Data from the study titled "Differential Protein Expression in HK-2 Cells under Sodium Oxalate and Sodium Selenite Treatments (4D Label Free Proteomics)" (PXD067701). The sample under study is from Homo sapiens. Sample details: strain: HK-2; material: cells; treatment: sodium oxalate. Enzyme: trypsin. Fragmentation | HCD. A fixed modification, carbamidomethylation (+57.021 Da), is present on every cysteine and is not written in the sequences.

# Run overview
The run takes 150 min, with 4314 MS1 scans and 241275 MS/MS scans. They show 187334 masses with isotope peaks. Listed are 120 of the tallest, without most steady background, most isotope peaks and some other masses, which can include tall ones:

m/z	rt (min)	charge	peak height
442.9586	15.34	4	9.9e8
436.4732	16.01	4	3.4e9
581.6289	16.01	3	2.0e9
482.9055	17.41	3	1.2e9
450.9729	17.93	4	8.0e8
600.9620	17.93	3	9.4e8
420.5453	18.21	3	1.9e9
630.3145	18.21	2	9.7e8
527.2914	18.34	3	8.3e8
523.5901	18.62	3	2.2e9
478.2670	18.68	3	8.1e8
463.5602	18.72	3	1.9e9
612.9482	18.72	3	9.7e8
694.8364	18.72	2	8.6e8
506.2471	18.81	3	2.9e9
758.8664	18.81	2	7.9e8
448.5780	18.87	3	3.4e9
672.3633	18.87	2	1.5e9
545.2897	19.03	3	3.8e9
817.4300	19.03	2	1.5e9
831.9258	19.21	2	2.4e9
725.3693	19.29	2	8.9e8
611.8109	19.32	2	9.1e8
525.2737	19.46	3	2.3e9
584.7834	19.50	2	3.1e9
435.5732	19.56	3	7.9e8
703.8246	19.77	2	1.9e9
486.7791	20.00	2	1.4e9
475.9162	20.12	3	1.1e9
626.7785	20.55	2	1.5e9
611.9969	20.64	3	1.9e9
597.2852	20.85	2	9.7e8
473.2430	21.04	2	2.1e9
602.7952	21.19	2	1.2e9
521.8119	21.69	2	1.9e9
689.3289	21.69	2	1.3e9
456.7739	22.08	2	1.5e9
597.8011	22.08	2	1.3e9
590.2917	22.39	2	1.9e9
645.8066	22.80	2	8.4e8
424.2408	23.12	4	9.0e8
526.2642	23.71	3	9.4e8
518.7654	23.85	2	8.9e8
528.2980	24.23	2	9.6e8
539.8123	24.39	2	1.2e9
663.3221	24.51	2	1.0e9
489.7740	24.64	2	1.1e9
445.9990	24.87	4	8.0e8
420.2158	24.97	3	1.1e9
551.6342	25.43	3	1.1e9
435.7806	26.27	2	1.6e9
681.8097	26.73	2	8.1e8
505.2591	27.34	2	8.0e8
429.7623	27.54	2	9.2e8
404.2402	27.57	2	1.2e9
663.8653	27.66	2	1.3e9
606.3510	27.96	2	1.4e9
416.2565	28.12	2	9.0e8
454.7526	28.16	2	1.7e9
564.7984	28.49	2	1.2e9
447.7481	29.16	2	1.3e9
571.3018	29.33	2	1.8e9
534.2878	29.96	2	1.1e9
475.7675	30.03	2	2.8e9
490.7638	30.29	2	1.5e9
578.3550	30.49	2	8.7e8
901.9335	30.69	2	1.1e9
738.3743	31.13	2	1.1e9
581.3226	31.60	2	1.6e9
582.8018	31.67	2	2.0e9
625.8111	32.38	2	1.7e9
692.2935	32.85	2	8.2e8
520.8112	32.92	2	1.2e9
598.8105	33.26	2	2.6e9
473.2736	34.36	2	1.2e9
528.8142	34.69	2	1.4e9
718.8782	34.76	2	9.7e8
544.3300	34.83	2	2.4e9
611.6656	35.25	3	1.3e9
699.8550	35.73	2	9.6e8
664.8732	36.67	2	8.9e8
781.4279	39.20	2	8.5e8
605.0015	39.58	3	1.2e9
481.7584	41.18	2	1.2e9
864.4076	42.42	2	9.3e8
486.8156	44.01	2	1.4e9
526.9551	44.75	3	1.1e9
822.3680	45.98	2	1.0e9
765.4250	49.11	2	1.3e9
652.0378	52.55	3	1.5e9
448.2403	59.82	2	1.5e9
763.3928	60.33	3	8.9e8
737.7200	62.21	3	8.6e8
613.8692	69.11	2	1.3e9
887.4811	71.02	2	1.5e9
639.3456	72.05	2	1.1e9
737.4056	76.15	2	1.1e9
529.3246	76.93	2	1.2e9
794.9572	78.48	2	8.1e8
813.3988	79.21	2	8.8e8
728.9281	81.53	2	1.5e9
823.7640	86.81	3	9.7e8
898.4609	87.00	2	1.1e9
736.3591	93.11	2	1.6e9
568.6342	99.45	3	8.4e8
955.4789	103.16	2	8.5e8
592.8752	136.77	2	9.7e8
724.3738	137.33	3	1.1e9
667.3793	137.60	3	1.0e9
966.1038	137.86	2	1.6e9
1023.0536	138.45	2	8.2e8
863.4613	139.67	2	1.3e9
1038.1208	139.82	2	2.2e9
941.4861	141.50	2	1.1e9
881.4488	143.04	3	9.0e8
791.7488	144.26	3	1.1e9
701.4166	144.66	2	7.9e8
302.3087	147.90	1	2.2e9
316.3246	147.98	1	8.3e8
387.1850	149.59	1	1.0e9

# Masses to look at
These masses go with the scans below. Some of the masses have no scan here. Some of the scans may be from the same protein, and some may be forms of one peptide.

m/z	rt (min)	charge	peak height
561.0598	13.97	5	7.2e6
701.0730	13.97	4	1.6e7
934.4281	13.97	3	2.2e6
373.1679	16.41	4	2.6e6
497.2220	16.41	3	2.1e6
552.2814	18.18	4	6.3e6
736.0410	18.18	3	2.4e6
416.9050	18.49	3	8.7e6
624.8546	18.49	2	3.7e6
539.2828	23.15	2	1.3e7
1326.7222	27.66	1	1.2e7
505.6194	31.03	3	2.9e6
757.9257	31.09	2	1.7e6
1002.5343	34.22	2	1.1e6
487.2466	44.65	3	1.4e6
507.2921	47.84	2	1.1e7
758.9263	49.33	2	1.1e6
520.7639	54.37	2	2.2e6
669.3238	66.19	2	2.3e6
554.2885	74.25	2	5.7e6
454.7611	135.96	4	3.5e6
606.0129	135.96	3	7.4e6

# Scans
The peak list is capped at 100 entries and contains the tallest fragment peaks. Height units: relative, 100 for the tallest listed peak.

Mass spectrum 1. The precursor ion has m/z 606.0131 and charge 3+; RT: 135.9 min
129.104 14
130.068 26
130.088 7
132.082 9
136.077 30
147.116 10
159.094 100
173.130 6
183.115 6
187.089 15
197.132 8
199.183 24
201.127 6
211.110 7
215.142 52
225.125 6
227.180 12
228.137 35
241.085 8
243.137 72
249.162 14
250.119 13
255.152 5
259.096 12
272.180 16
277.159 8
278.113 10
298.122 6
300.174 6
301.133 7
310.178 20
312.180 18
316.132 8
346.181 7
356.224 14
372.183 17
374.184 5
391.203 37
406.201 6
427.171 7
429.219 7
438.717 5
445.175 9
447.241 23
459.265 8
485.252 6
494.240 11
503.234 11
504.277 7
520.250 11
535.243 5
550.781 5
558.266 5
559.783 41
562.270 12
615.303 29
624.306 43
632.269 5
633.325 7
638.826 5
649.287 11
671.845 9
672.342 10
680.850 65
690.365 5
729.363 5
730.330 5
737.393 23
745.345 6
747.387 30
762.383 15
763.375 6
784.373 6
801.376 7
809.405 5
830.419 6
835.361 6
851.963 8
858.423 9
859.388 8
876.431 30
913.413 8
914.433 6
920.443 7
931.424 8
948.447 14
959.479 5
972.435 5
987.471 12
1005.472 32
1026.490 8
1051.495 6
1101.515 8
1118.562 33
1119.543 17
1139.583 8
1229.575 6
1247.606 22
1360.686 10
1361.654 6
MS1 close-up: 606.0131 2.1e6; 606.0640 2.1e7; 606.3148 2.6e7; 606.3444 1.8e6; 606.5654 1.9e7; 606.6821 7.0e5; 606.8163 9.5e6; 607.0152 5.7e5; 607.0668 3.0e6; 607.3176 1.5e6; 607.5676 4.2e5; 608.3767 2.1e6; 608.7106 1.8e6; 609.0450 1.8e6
Fragment ions: {"312.180": "y2", "784.373": "y6", "913.413": "y7", "1026.490": "y8", "1139.583": "y9", "638.826": "y10 2+", "851.963": "y14 2+", "201.127": "b2", "183.115": "b2-H2O", "173.130": "a2"}
Possible peptides:
  ISLLLHLLEDELDHR	high

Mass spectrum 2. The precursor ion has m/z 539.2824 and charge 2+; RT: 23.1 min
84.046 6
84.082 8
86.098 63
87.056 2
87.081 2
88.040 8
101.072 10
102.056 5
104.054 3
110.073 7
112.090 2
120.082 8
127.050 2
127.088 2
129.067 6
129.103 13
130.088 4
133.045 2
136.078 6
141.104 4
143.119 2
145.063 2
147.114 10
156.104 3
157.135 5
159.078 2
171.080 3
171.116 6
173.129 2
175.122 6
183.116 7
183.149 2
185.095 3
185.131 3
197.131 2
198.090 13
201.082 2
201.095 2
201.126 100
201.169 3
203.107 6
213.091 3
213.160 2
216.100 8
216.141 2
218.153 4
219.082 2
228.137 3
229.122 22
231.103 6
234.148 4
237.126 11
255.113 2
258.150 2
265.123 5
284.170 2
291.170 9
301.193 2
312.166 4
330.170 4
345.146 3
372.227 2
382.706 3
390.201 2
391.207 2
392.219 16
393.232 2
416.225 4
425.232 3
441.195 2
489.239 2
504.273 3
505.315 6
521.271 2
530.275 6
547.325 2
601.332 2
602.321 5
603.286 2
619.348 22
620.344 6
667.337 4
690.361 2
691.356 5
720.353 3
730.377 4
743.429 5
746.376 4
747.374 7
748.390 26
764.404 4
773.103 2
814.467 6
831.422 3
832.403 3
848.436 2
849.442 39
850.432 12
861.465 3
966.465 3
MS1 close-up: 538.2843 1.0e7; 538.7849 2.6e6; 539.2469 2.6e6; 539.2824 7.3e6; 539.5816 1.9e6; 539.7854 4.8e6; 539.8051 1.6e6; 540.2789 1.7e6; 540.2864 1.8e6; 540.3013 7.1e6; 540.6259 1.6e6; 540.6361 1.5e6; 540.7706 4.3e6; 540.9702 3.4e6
Fragment ions: {"147.114": "y1", "234.148": "y2", "291.170": "y3", "392.219": "y4", "619.348": "y6", "748.390": "y7", "849.442": "y8", "229.122": "b2", "330.170": "b3", "129.103": "y1-H2O", "130.088": "y1-NH3", "601.332": "y6-H2O", "602.321": "y6-NH3", "730.377": "y7-H2O", "831.422": "y8-H2O", "88.040": "a1", "201.126": "a2", "530.275": "parent-H2O 2+", "127.050": "int. GS-H2O", "145.063": "int. GS", "159.078": "int. TG", "228.137": "int. NL", "345.146": "int. TEN", "84.046": "imm. E-H2O", "84.082": "imm. K-NH3", "86.098": "imm. L/I", "87.056": "imm. N", "102.056": "imm. E"}
Possible peptides:
  DLTENLTGSK	very high

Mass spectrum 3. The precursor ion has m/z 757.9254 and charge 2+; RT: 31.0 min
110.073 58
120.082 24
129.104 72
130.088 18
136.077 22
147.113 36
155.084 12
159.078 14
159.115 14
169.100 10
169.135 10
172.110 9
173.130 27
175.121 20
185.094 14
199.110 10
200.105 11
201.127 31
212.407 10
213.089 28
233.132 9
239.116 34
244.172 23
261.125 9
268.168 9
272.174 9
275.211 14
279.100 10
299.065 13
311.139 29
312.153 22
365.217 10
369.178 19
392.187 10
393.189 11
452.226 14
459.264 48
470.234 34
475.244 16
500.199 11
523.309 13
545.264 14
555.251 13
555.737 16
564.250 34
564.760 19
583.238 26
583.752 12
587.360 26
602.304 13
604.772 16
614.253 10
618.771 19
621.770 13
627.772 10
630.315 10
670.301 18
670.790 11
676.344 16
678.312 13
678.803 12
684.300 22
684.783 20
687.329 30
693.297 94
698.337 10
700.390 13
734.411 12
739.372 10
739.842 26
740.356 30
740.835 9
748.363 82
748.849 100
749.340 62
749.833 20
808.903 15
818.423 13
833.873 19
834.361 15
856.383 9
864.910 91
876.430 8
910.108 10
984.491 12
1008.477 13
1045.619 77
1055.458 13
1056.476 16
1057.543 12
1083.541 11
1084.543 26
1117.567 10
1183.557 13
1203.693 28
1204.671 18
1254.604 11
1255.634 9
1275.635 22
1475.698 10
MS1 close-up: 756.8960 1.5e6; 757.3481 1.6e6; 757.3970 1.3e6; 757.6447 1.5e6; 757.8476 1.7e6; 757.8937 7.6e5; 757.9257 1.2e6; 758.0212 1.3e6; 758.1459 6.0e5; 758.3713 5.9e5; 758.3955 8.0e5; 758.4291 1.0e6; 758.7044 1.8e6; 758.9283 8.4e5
Fragment ions: {"147.113": "y1", "459.264": "y4", "587.360": "y5", "734.411": "y6", "1045.619": "y9", "523.309": "y9 2+", "1203.693": "y11", "700.390": "y13 2+", "213.089": "b2", "312.153": "b3", "369.178": "b4", "470.234": "b5", "129.104": "y1-H2O", "130.088": "y1-NH3", "452.226": "b5-H2O", "676.344": "b13-NH3 2+", "185.094": "a2", "120.082": "imm. F"}
Possible peptides:
  DPVGTPTIFKPQSK	very high

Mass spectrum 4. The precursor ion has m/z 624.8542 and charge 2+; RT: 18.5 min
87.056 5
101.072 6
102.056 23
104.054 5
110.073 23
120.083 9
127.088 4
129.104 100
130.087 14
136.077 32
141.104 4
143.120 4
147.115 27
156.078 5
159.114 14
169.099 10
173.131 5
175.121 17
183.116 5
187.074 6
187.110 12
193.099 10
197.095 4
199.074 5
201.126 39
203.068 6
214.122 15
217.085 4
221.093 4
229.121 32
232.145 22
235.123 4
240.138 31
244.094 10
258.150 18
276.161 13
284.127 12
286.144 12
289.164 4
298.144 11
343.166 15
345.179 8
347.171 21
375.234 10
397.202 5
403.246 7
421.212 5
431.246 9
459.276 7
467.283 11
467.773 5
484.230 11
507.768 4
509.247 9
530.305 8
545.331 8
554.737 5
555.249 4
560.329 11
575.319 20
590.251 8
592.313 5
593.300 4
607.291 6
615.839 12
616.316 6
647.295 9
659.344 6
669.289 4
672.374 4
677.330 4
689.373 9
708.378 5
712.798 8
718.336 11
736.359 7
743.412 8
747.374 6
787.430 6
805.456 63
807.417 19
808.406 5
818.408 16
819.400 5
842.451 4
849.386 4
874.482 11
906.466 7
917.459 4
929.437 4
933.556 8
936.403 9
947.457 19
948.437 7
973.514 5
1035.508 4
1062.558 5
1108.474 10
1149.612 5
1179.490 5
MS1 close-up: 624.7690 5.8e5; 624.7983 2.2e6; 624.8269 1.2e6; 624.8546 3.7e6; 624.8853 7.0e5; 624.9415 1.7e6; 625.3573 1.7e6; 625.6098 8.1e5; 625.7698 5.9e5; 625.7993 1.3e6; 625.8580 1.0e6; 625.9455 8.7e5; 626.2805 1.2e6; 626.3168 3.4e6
Fragment ions: {"147.115": "y1", "276.161": "y2", "375.234": "y3", "545.331": "y5", "805.456": "y7", "933.556": "y8", "467.283": "y8 2+", "1149.612": "y10", "575.319": "y10 2+", "187.110": "b2", "874.482": "b8", "129.104": "y1-H2O", "130.087": "y1-NH3", "258.150": "y2-H2O", "169.099": "b2-H2O", "298.144": "b3-H2O", "159.114": "a2", "615.839": "parent-H2O 2+", "345.179": "int. SEK", "530.305": "int. PYGIV", "659.344": "int. PYGIVE", "102.056": "imm. E", "136.077": "imm. Y"}
Possible peptides:
  VSEKPYGIVEK	very high

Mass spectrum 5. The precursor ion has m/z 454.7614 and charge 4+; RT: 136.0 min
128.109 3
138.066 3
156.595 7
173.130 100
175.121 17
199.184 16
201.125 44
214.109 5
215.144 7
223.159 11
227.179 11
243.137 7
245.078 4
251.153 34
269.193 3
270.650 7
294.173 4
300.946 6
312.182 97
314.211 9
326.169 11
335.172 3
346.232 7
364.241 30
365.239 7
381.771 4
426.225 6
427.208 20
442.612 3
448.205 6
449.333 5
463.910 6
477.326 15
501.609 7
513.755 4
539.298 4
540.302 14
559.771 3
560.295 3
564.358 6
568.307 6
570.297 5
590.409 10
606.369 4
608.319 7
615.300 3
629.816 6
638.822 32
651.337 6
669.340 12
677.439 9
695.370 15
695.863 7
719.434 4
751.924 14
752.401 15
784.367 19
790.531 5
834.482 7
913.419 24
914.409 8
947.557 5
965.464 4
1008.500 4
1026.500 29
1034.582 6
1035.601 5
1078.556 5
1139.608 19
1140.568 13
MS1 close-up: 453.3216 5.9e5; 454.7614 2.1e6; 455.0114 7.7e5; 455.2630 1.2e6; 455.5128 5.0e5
Same neutral mass as scan 1, in a different charge state and at about the same time. Shared peaks include that scan's b2, y2, y6, y7, y8 and y10 2+.
Fragment ions: {"175.121": "y1", "312.182": "y2", "156.595": "y2 2+", "427.208": "y3", "214.109": "y3 2+", "540.302": "y4", "270.650": "y4 2+", "669.340": "y5", "335.172": "y5 2+", "784.367": "y6", "913.419": "y7", "1026.500": "y8", "513.755": "y8 2+", "570.297": "y9 2+", "638.822": "y10 2+", "426.225": "y10 3+", "695.370": "y11 2+", "463.910": "y11 3+", "751.924": "y12 2+", "501.609": "y12 3+", "539.298": "y13 3+", "568.307": "y14 3+", "201.125": "b2", "314.211": "b3", "677.439": "b6", "790.531": "b7", "294.173": "y2-H2O", "651.337": "y5-H2O", "326.169": "y5-H2O 2+", "448.205": "y7-H2O 2+", "1008.500": "y8-H2O", "629.816": "y10-H2O 2+", "173.130": "a2", "199.184": "int. LL-CO", "215.144": "int. LE-CO", "223.159": "int. LH-CO", "227.179": "int. LL", "243.137": "int. LE", "245.078": "int. ED", "251.153": "int. LH", "364.241": "int. LLH", "477.326": "int. LLLH"}
Possible peptides:
  ISLLLHLLEDELDHR	very high

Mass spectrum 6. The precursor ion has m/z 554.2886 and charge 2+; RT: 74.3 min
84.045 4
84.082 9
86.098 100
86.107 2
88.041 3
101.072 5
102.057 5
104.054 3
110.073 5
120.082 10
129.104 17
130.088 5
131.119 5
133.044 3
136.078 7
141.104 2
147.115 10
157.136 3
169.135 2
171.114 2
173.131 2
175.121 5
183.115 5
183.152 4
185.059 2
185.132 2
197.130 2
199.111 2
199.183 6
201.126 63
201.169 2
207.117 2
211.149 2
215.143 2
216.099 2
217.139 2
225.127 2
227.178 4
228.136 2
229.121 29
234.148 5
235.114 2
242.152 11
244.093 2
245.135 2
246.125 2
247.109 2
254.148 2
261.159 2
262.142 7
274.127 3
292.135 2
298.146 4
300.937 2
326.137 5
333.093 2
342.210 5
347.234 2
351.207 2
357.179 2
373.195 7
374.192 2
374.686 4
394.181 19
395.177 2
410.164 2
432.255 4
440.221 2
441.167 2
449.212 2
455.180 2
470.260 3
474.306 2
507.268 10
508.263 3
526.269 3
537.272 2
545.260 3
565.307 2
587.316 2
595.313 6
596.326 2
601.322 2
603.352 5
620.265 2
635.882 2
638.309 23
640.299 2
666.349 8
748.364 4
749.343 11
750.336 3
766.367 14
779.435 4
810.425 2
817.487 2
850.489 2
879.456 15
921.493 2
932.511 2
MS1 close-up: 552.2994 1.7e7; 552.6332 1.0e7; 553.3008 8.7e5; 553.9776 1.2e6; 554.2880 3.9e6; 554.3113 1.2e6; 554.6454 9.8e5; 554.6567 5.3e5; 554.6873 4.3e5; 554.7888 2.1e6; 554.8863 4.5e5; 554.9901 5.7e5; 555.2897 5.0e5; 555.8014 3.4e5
Fragment ions: {"147.115": "y1", "234.148": "y2", "394.181": "y3", "507.268": "y4", "638.309": "y5", "766.367": "y6", "879.456": "y7", "229.121": "b2", "342.210": "b3", "129.104": "y1-H2O", "130.088": "y1-NH3", "245.135": "y4-H2O 2+", "748.364": "y6-H2O", "749.343": "y6-NH3", "374.686": "y6-H2O 2+", "88.041": "a1", "201.126": "a2", "199.183": "int. IL-CO", "227.178": "int. IL", "242.152": "int. LQ", "274.127": "int. IC", "373.195": "int. LQM", "84.045": "imm. Q-NH3", "84.082": "imm. K-NH3", "86.098": "imm. L/I", "101.072": "imm. Q", "104.054": "imm. M", "133.044": "imm. C(cam)"}
Possible peptides:
  DILQMICSK	very high

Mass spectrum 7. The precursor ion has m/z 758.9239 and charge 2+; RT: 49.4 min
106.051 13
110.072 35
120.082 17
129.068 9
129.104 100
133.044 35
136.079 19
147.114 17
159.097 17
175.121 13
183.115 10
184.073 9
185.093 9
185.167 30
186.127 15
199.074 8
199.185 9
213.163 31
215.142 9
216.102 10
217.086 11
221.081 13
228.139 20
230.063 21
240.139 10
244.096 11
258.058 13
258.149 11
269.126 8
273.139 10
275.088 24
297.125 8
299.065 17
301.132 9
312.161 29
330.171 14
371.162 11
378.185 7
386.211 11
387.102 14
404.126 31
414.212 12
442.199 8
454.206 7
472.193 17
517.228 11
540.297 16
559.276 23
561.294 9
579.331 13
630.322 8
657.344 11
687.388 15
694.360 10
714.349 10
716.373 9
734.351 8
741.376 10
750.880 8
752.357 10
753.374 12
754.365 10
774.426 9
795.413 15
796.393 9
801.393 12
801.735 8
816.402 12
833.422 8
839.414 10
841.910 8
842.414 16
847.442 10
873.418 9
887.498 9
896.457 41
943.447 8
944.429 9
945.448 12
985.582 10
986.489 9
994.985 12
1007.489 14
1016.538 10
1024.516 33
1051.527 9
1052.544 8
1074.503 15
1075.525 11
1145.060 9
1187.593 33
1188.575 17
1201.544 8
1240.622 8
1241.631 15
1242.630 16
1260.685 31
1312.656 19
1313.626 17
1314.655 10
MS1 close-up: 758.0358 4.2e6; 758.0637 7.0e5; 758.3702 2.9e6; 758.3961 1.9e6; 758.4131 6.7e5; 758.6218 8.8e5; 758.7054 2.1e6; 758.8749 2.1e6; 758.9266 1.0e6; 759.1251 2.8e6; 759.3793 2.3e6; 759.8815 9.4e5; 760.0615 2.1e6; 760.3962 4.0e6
Fragment ions: {"147.114": "y1", "378.185": "y3", "687.388": "y6", "774.426": "y7", "887.498": "y8", "1016.538": "y9", "1260.685": "y11", "129.068": "b2", "630.322": "b6", "129.104": "y1-H2O", "240.139": "b3-NH3", "120.082": "imm. F", "133.044": "imm. C(cam)"}
Possible peptides:
  AGKPFELSPLVCAK	high

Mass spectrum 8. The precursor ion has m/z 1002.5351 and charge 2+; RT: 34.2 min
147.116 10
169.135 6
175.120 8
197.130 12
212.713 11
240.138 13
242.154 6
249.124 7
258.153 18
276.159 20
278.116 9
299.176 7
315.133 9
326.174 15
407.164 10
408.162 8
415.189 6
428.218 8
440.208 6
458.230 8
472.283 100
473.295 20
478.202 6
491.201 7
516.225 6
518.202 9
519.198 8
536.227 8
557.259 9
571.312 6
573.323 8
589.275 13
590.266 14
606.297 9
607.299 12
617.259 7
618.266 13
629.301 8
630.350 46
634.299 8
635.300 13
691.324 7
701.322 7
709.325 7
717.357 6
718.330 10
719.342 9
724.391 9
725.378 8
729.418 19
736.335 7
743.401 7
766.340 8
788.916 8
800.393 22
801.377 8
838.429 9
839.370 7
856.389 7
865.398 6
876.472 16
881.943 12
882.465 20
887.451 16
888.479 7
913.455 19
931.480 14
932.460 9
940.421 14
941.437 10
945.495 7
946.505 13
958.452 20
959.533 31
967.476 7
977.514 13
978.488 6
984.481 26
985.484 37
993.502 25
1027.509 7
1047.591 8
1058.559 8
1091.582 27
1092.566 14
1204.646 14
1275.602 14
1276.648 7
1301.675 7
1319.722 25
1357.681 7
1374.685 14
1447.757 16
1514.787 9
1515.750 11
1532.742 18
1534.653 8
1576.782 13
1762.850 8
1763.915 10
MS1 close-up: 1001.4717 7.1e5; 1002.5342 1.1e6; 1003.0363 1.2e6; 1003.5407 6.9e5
Fragment ions: {"147.116": "y1", "276.159": "y2", "472.283": "y4", "573.323": "y5", "630.350": "y6", "729.418": "y7", "876.472": "y8", "977.514": "y9", "1091.582": "y10", "1204.646": "y11", "1447.757": "y13", "724.391": "y13 2+", "788.916": "y14 2+", "881.943": "y16 2+", "931.480": "y17 2+", "242.154": "b3", "299.176": "b4", "428.218": "b5", "557.259": "b6", "800.393": "b8", "913.455": "b9", "1027.509": "b10", "1275.602": "b12", "1374.685": "b13", "1532.742": "b15", "959.533": "y9-H2O", "1301.675": "y12-H2O", "629.301": "b12-H2O 2+", "1357.681": "b13-NH3", "1515.750": "b15-NH3", "993.502": "parent-H2O 2+", "169.135": "int. PV-CO", "197.130": "int. PV", "249.124": "int. TF", "326.174": "int. PVE"}
Possible peptides:
  AAVGEEKDINTFVGTPVEK	very high

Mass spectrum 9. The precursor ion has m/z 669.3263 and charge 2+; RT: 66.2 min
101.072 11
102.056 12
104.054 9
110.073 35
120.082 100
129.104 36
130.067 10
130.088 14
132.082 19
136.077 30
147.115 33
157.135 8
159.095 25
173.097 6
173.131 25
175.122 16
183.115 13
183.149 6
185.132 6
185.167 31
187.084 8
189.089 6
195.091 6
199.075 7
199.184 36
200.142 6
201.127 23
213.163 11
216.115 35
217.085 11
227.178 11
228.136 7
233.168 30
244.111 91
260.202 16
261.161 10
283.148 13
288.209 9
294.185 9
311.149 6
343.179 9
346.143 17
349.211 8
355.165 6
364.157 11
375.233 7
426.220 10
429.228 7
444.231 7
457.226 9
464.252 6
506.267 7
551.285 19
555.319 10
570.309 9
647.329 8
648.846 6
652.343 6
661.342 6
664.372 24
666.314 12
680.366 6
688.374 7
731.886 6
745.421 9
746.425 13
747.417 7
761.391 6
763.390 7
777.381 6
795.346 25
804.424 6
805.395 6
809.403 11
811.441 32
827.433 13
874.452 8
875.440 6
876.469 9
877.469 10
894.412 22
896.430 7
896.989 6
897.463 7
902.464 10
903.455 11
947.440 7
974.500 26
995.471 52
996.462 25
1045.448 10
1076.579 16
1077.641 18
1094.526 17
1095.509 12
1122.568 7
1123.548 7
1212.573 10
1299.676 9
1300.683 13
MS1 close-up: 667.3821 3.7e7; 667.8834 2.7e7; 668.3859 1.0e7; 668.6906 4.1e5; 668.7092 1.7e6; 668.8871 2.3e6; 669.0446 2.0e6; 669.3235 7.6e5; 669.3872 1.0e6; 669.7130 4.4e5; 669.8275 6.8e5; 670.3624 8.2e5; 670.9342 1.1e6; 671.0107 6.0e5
Fragment ions: {"147.115": "y1", "260.202": "y2", "506.267": "y4", "666.314": "y5", "795.346": "y6", "894.412": "y7", "995.471": "y8", "1094.526": "y9", "244.111": "b2", "343.179": "b3", "444.231": "b4", "129.104": "y1-H2O", "130.088": "y1-NH3", "426.220": "b4-H2O", "216.115": "a2", "102.056": "imm. E", "104.054": "imm. M", "159.095": "imm. W"}
Possible peptides:
  GWVTVECDMLK	very high

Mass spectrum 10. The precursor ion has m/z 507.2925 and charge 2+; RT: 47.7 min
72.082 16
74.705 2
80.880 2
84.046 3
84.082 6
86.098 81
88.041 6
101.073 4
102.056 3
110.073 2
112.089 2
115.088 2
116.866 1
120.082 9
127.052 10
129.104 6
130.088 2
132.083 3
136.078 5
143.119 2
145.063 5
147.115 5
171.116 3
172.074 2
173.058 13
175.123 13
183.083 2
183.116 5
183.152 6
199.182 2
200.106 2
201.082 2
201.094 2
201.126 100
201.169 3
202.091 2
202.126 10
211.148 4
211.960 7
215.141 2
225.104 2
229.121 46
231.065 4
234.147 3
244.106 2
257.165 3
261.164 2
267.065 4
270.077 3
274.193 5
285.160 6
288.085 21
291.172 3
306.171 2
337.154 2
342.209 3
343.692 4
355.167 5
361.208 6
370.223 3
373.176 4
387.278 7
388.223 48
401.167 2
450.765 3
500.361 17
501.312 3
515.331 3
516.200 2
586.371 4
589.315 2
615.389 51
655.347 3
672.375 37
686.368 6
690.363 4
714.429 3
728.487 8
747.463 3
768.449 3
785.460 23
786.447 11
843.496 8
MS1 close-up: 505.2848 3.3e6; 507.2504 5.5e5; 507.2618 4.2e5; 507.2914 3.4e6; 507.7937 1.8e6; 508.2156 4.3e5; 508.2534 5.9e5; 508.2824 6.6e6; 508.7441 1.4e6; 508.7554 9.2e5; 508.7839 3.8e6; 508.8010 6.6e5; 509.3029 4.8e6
Fragment ions: {"147.115": "y1", "234.147": "y2", "291.172": "y3", "388.223": "y4", "501.312": "y5", "672.375": "y7", "785.460": "y8", "229.121": "b2", "342.209": "b3", "129.104": "y1-H2O", "130.088": "y1-NH3", "655.347": "y7-NH3", "768.449": "y8-NH3", "88.041": "a1", "201.126": "a2", "127.052": "int. GS-H2O", "143.119": "int. LG-CO", "145.063": "int. GS", "171.116": "int. LG", "172.074": "int. GN", "183.152": "int. LP-CO", "211.148": "int. LP", "285.160": "int. LGN", "84.082": "imm. K-NH3", "86.098": "imm. L/I"}
Possible peptides:
  DLLGNLPGSK	very high

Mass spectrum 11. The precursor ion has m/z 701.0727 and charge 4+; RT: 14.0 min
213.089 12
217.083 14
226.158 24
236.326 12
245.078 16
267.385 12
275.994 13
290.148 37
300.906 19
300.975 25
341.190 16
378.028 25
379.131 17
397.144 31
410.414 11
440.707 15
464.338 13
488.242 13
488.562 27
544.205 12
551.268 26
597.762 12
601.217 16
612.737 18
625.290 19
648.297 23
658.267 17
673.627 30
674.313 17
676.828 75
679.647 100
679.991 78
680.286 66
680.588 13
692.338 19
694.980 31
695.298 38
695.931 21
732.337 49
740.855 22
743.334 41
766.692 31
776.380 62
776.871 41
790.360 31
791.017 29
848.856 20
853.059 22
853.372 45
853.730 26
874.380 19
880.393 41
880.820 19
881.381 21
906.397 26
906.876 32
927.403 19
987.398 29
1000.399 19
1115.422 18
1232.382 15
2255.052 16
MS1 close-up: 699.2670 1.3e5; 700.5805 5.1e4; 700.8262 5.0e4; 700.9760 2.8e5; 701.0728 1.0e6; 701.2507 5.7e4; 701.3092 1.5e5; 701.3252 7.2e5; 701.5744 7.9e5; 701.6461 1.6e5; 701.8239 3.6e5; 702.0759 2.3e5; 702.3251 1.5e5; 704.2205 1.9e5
Fragment ions: {"743.334": "y7", "880.393": "y8", "440.707": "y8 2+", "648.297": "y12 2+", "676.828": "y13 2+", "740.855": "y14 2+", "776.380": "y15 2+", "766.692": "y22 3+", "790.360": "y23 3+", "853.059": "y25 3+", "245.078": "b2", "551.268": "y5-H2O", "732.337": "y14-NH3 2+", "601.217": "b6-H2O", "217.083": "a2"}
Possible peptides:
  EDSTADDSKDSVAQGTTNVHSSEHAGR	high

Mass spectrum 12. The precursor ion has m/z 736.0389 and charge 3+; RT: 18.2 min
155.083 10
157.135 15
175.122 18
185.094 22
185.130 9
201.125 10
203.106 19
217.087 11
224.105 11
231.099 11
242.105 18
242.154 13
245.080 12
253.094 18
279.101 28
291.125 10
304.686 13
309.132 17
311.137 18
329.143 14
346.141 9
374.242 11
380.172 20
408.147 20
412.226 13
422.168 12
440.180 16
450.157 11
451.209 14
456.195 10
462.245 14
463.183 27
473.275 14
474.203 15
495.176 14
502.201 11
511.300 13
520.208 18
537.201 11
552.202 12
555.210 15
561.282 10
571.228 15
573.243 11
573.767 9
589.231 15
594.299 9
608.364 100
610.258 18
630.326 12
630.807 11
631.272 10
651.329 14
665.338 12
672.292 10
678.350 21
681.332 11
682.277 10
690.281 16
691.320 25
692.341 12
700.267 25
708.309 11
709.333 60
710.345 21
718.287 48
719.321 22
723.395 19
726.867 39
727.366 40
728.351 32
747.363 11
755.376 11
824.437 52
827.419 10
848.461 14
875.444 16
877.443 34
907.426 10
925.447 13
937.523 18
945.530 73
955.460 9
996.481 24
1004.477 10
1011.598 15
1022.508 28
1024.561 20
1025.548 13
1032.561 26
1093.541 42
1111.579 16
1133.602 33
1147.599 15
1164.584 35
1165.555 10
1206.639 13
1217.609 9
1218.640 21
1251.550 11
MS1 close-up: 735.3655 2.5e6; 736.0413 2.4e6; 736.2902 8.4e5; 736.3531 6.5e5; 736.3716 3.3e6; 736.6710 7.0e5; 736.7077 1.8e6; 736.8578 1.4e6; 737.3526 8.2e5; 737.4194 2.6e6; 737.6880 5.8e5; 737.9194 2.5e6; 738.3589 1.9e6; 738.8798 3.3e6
Fragment ions: {"374.242": "y4", "511.300": "y5", "608.364": "y6", "304.686": "y6 2+", "723.395": "y7", "824.437": "y8", "937.523": "y9", "1024.561": "y10", "1111.579": "y11", "231.099": "b2", "610.258": "b5", "709.333": "b6", "907.426": "b8", "692.341": "y14-NH3 2+", "691.320": "b6-H2O", "1251.550": "b12-H2O", "203.106": "a2", "681.332": "a6"}
Possible peptides:
  TENQHVPTTSSSLTDPHAGVK	very high

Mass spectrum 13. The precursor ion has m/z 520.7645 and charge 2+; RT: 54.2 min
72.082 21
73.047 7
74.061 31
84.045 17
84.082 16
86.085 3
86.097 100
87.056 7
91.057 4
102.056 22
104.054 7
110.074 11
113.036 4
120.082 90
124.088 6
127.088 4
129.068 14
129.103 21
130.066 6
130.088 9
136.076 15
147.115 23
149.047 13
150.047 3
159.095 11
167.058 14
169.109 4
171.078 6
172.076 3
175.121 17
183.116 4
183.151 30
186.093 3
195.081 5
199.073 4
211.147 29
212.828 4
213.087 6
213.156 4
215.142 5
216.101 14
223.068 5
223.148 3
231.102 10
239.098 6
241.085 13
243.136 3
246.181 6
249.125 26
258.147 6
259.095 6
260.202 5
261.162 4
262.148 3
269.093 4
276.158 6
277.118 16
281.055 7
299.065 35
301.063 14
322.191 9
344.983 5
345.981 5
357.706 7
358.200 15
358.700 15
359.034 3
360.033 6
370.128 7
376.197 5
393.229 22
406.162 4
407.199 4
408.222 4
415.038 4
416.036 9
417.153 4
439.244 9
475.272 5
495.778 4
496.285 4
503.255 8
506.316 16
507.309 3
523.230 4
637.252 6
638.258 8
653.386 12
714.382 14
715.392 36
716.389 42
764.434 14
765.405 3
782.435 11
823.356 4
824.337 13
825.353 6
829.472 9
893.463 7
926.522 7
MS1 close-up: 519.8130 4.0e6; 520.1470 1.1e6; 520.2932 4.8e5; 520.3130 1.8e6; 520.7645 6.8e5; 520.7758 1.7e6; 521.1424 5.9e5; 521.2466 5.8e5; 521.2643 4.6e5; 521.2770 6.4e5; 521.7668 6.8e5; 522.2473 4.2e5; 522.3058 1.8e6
Fragment ions: {"175.121": "y1", "322.191": "y2", "393.229": "y3", "506.316": "y4", "653.386": "y5", "782.435": "y6", "259.095": "b2", "765.405": "y6-NH3", "893.463": "y7-H2O", "241.085": "b2-H2O", "370.128": "b3-H2O", "102.056": "a1", "231.102": "a2", "84.045": "imm. E-H2O", "86.097": "imm. L/I", "120.082": "imm. F"}
Possible peptides:
  EEEFLAFR	high

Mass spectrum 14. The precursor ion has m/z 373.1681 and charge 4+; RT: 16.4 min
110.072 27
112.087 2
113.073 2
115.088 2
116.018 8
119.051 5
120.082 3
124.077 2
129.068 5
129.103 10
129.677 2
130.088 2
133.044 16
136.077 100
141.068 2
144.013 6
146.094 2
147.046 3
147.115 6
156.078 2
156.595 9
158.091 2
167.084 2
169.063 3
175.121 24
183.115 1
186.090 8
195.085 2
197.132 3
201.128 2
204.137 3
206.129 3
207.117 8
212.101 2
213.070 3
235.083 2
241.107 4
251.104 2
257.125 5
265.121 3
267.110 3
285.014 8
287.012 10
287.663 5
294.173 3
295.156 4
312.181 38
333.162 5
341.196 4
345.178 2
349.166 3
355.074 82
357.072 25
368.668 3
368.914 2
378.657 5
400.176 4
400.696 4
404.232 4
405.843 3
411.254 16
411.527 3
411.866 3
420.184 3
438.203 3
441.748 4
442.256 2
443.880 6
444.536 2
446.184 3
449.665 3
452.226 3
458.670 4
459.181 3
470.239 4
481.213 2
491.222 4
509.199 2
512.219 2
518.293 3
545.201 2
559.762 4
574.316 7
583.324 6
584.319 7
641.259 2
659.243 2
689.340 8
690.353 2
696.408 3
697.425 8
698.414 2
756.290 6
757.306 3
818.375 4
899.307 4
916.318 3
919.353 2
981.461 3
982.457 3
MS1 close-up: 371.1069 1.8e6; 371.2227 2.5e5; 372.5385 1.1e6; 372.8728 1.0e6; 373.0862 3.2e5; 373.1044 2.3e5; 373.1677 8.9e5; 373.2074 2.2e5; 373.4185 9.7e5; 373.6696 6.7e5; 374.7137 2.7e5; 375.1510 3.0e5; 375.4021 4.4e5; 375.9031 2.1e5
Fragment ions: {"175.121": "y1", "312.181": "y2", "156.595": "y2 2+", "411.254": "y3", "206.129": "y3 2+", "574.316": "y4", "287.663": "y4 2+", "689.340": "y5", "345.178": "y5 2+", "818.375": "y6", "981.461": "y7", "491.222": "y7 2+", "559.762": "y8 2+", "411.527": "y9 3+", "443.880": "y10 3+", "509.199": "b4", "916.318": "b7", "458.670": "b7 2+", "158.091": "y1-NH3", "294.173": "y2-H2O", "295.156": "y2-NH3", "400.696": "y6-H2O 2+", "899.307": "b7-NH3", "449.665": "b7-H2O 2+", "133.044": "a1", "368.668": "parent-H2O 4+", "368.914": "parent-NH3 4+", "349.166": "int. PNH", "110.072": "imm. H", "112.087": "imm. R-NH3", "136.077": "imm. Y", "982.457": "y7 13C"}
Possible peptides:
  CPNHYEDYVHR	very high

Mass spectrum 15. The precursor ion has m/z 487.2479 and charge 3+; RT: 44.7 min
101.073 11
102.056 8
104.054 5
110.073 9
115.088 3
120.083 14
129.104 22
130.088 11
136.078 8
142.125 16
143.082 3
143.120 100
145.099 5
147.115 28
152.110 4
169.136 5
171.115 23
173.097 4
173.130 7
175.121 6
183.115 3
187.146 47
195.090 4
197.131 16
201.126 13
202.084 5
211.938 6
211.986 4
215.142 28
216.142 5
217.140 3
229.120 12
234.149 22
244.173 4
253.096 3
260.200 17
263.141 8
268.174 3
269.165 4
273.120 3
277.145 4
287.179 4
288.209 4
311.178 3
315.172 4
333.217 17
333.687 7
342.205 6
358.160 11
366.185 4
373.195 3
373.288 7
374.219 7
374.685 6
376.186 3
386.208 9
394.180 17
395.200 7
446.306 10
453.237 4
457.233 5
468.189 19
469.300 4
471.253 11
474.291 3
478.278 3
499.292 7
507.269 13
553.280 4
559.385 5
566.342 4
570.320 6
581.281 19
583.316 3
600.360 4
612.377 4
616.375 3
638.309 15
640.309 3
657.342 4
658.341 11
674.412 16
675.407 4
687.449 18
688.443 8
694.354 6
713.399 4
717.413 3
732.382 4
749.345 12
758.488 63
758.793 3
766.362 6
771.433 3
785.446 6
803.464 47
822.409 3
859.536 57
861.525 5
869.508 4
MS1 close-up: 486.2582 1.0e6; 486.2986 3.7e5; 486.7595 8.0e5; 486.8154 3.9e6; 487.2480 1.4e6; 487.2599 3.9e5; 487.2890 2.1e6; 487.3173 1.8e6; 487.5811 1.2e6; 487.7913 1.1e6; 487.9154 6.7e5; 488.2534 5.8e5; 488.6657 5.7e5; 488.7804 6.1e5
Relative to scan 6, this peptide measures about 352.16 Da heavier. Recurring here: that scan's y1, y2, y3, y4, y5 and y6. Shifted by that mass: that scan's b2 to 581.281 (b5 here), b3 to 694.354 (b6 here).
Fragment ions: {"147.115": "y1", "234.149": "y2", "394.180": "y3", "507.269": "y4", "638.309": "y5", "766.362": "y6", "468.189": "b4", "581.281": "b5", "694.354": "b6", "822.409": "b7", "129.104": "y1-H2O", "130.088": "y1-NH3", "749.345": "y6-NH3", "374.685": "y6-H2O 2+", "553.280": "a5", "101.073": "imm. Q", "104.054": "imm. M", "110.073": "imm. H"}
Possible peptides:
  SQHDILQMICSK	very high

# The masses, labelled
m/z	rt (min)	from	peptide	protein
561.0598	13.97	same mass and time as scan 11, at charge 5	EDSTADDSKDSVAQGTTNVHSSEHAGR	MKI67
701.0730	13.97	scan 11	EDSTADDSKDSVAQGTTNVHSSEHAGR	MKI67
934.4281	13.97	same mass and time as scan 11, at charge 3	EDSTADDSKDSVAQGTTNVHSSEHAGR	MKI67
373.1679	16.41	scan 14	CPNHYEDYVHR	DDX46
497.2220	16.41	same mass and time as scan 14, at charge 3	CPNHYEDYVHR	DDX46
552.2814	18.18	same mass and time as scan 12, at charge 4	TENQHVPTTSSSLTDPHAGVK	CDK13
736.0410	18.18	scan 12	TENQHVPTTSSSLTDPHAGVK	CDK13
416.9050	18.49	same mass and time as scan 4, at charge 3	VSEKPYGIVEK	NDUFB6
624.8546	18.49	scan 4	VSEKPYGIVEK	NDUFB6
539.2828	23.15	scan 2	DLTENLTGSK	MKI67
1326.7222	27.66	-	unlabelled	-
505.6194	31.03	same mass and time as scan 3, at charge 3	DPVGTPTIFKPQSK	MKI67
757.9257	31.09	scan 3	DPVGTPTIFKPQSK	MKI67
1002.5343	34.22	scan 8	AAVGEEKDINTFVGTPVEK	MKI67
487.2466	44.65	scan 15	SQHDILQMICSK	MKI67
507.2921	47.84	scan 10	DLLGNLPGSK	MKI67
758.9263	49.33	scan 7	AGKPFELSPLVCAK	ZC3HC1
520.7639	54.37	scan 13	EEEFLAFR	MKI67
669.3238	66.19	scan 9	GWVTVECDMLK	ZC3HC1
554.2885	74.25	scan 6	DILQMICSK	MKI67
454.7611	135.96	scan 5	ISLLLHLLEDELDHR	ZC3HC1
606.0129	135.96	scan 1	ISLLLHLLEDELDHR	ZC3HC1

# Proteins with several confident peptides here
- Scans 1, 5, 7 and 9: 3 peptides of Zinc finger C3HC-type protein 1 (ZC3HC1, Q86WB0). These scans cover residues 91-104, 106-116 and 214-228 of its 502 residues.
- Scans 2, 3, 6, 8, 10, 11, 13 and 15: 8 peptides of Proliferation marker protein Ki-67 (MKI67, P46013). These scans cover residues 164-190, 634-645, 1321-1330, 1765-1772, 1909-1927, 1929-1938 and 2227-2240 of its 3256 residues.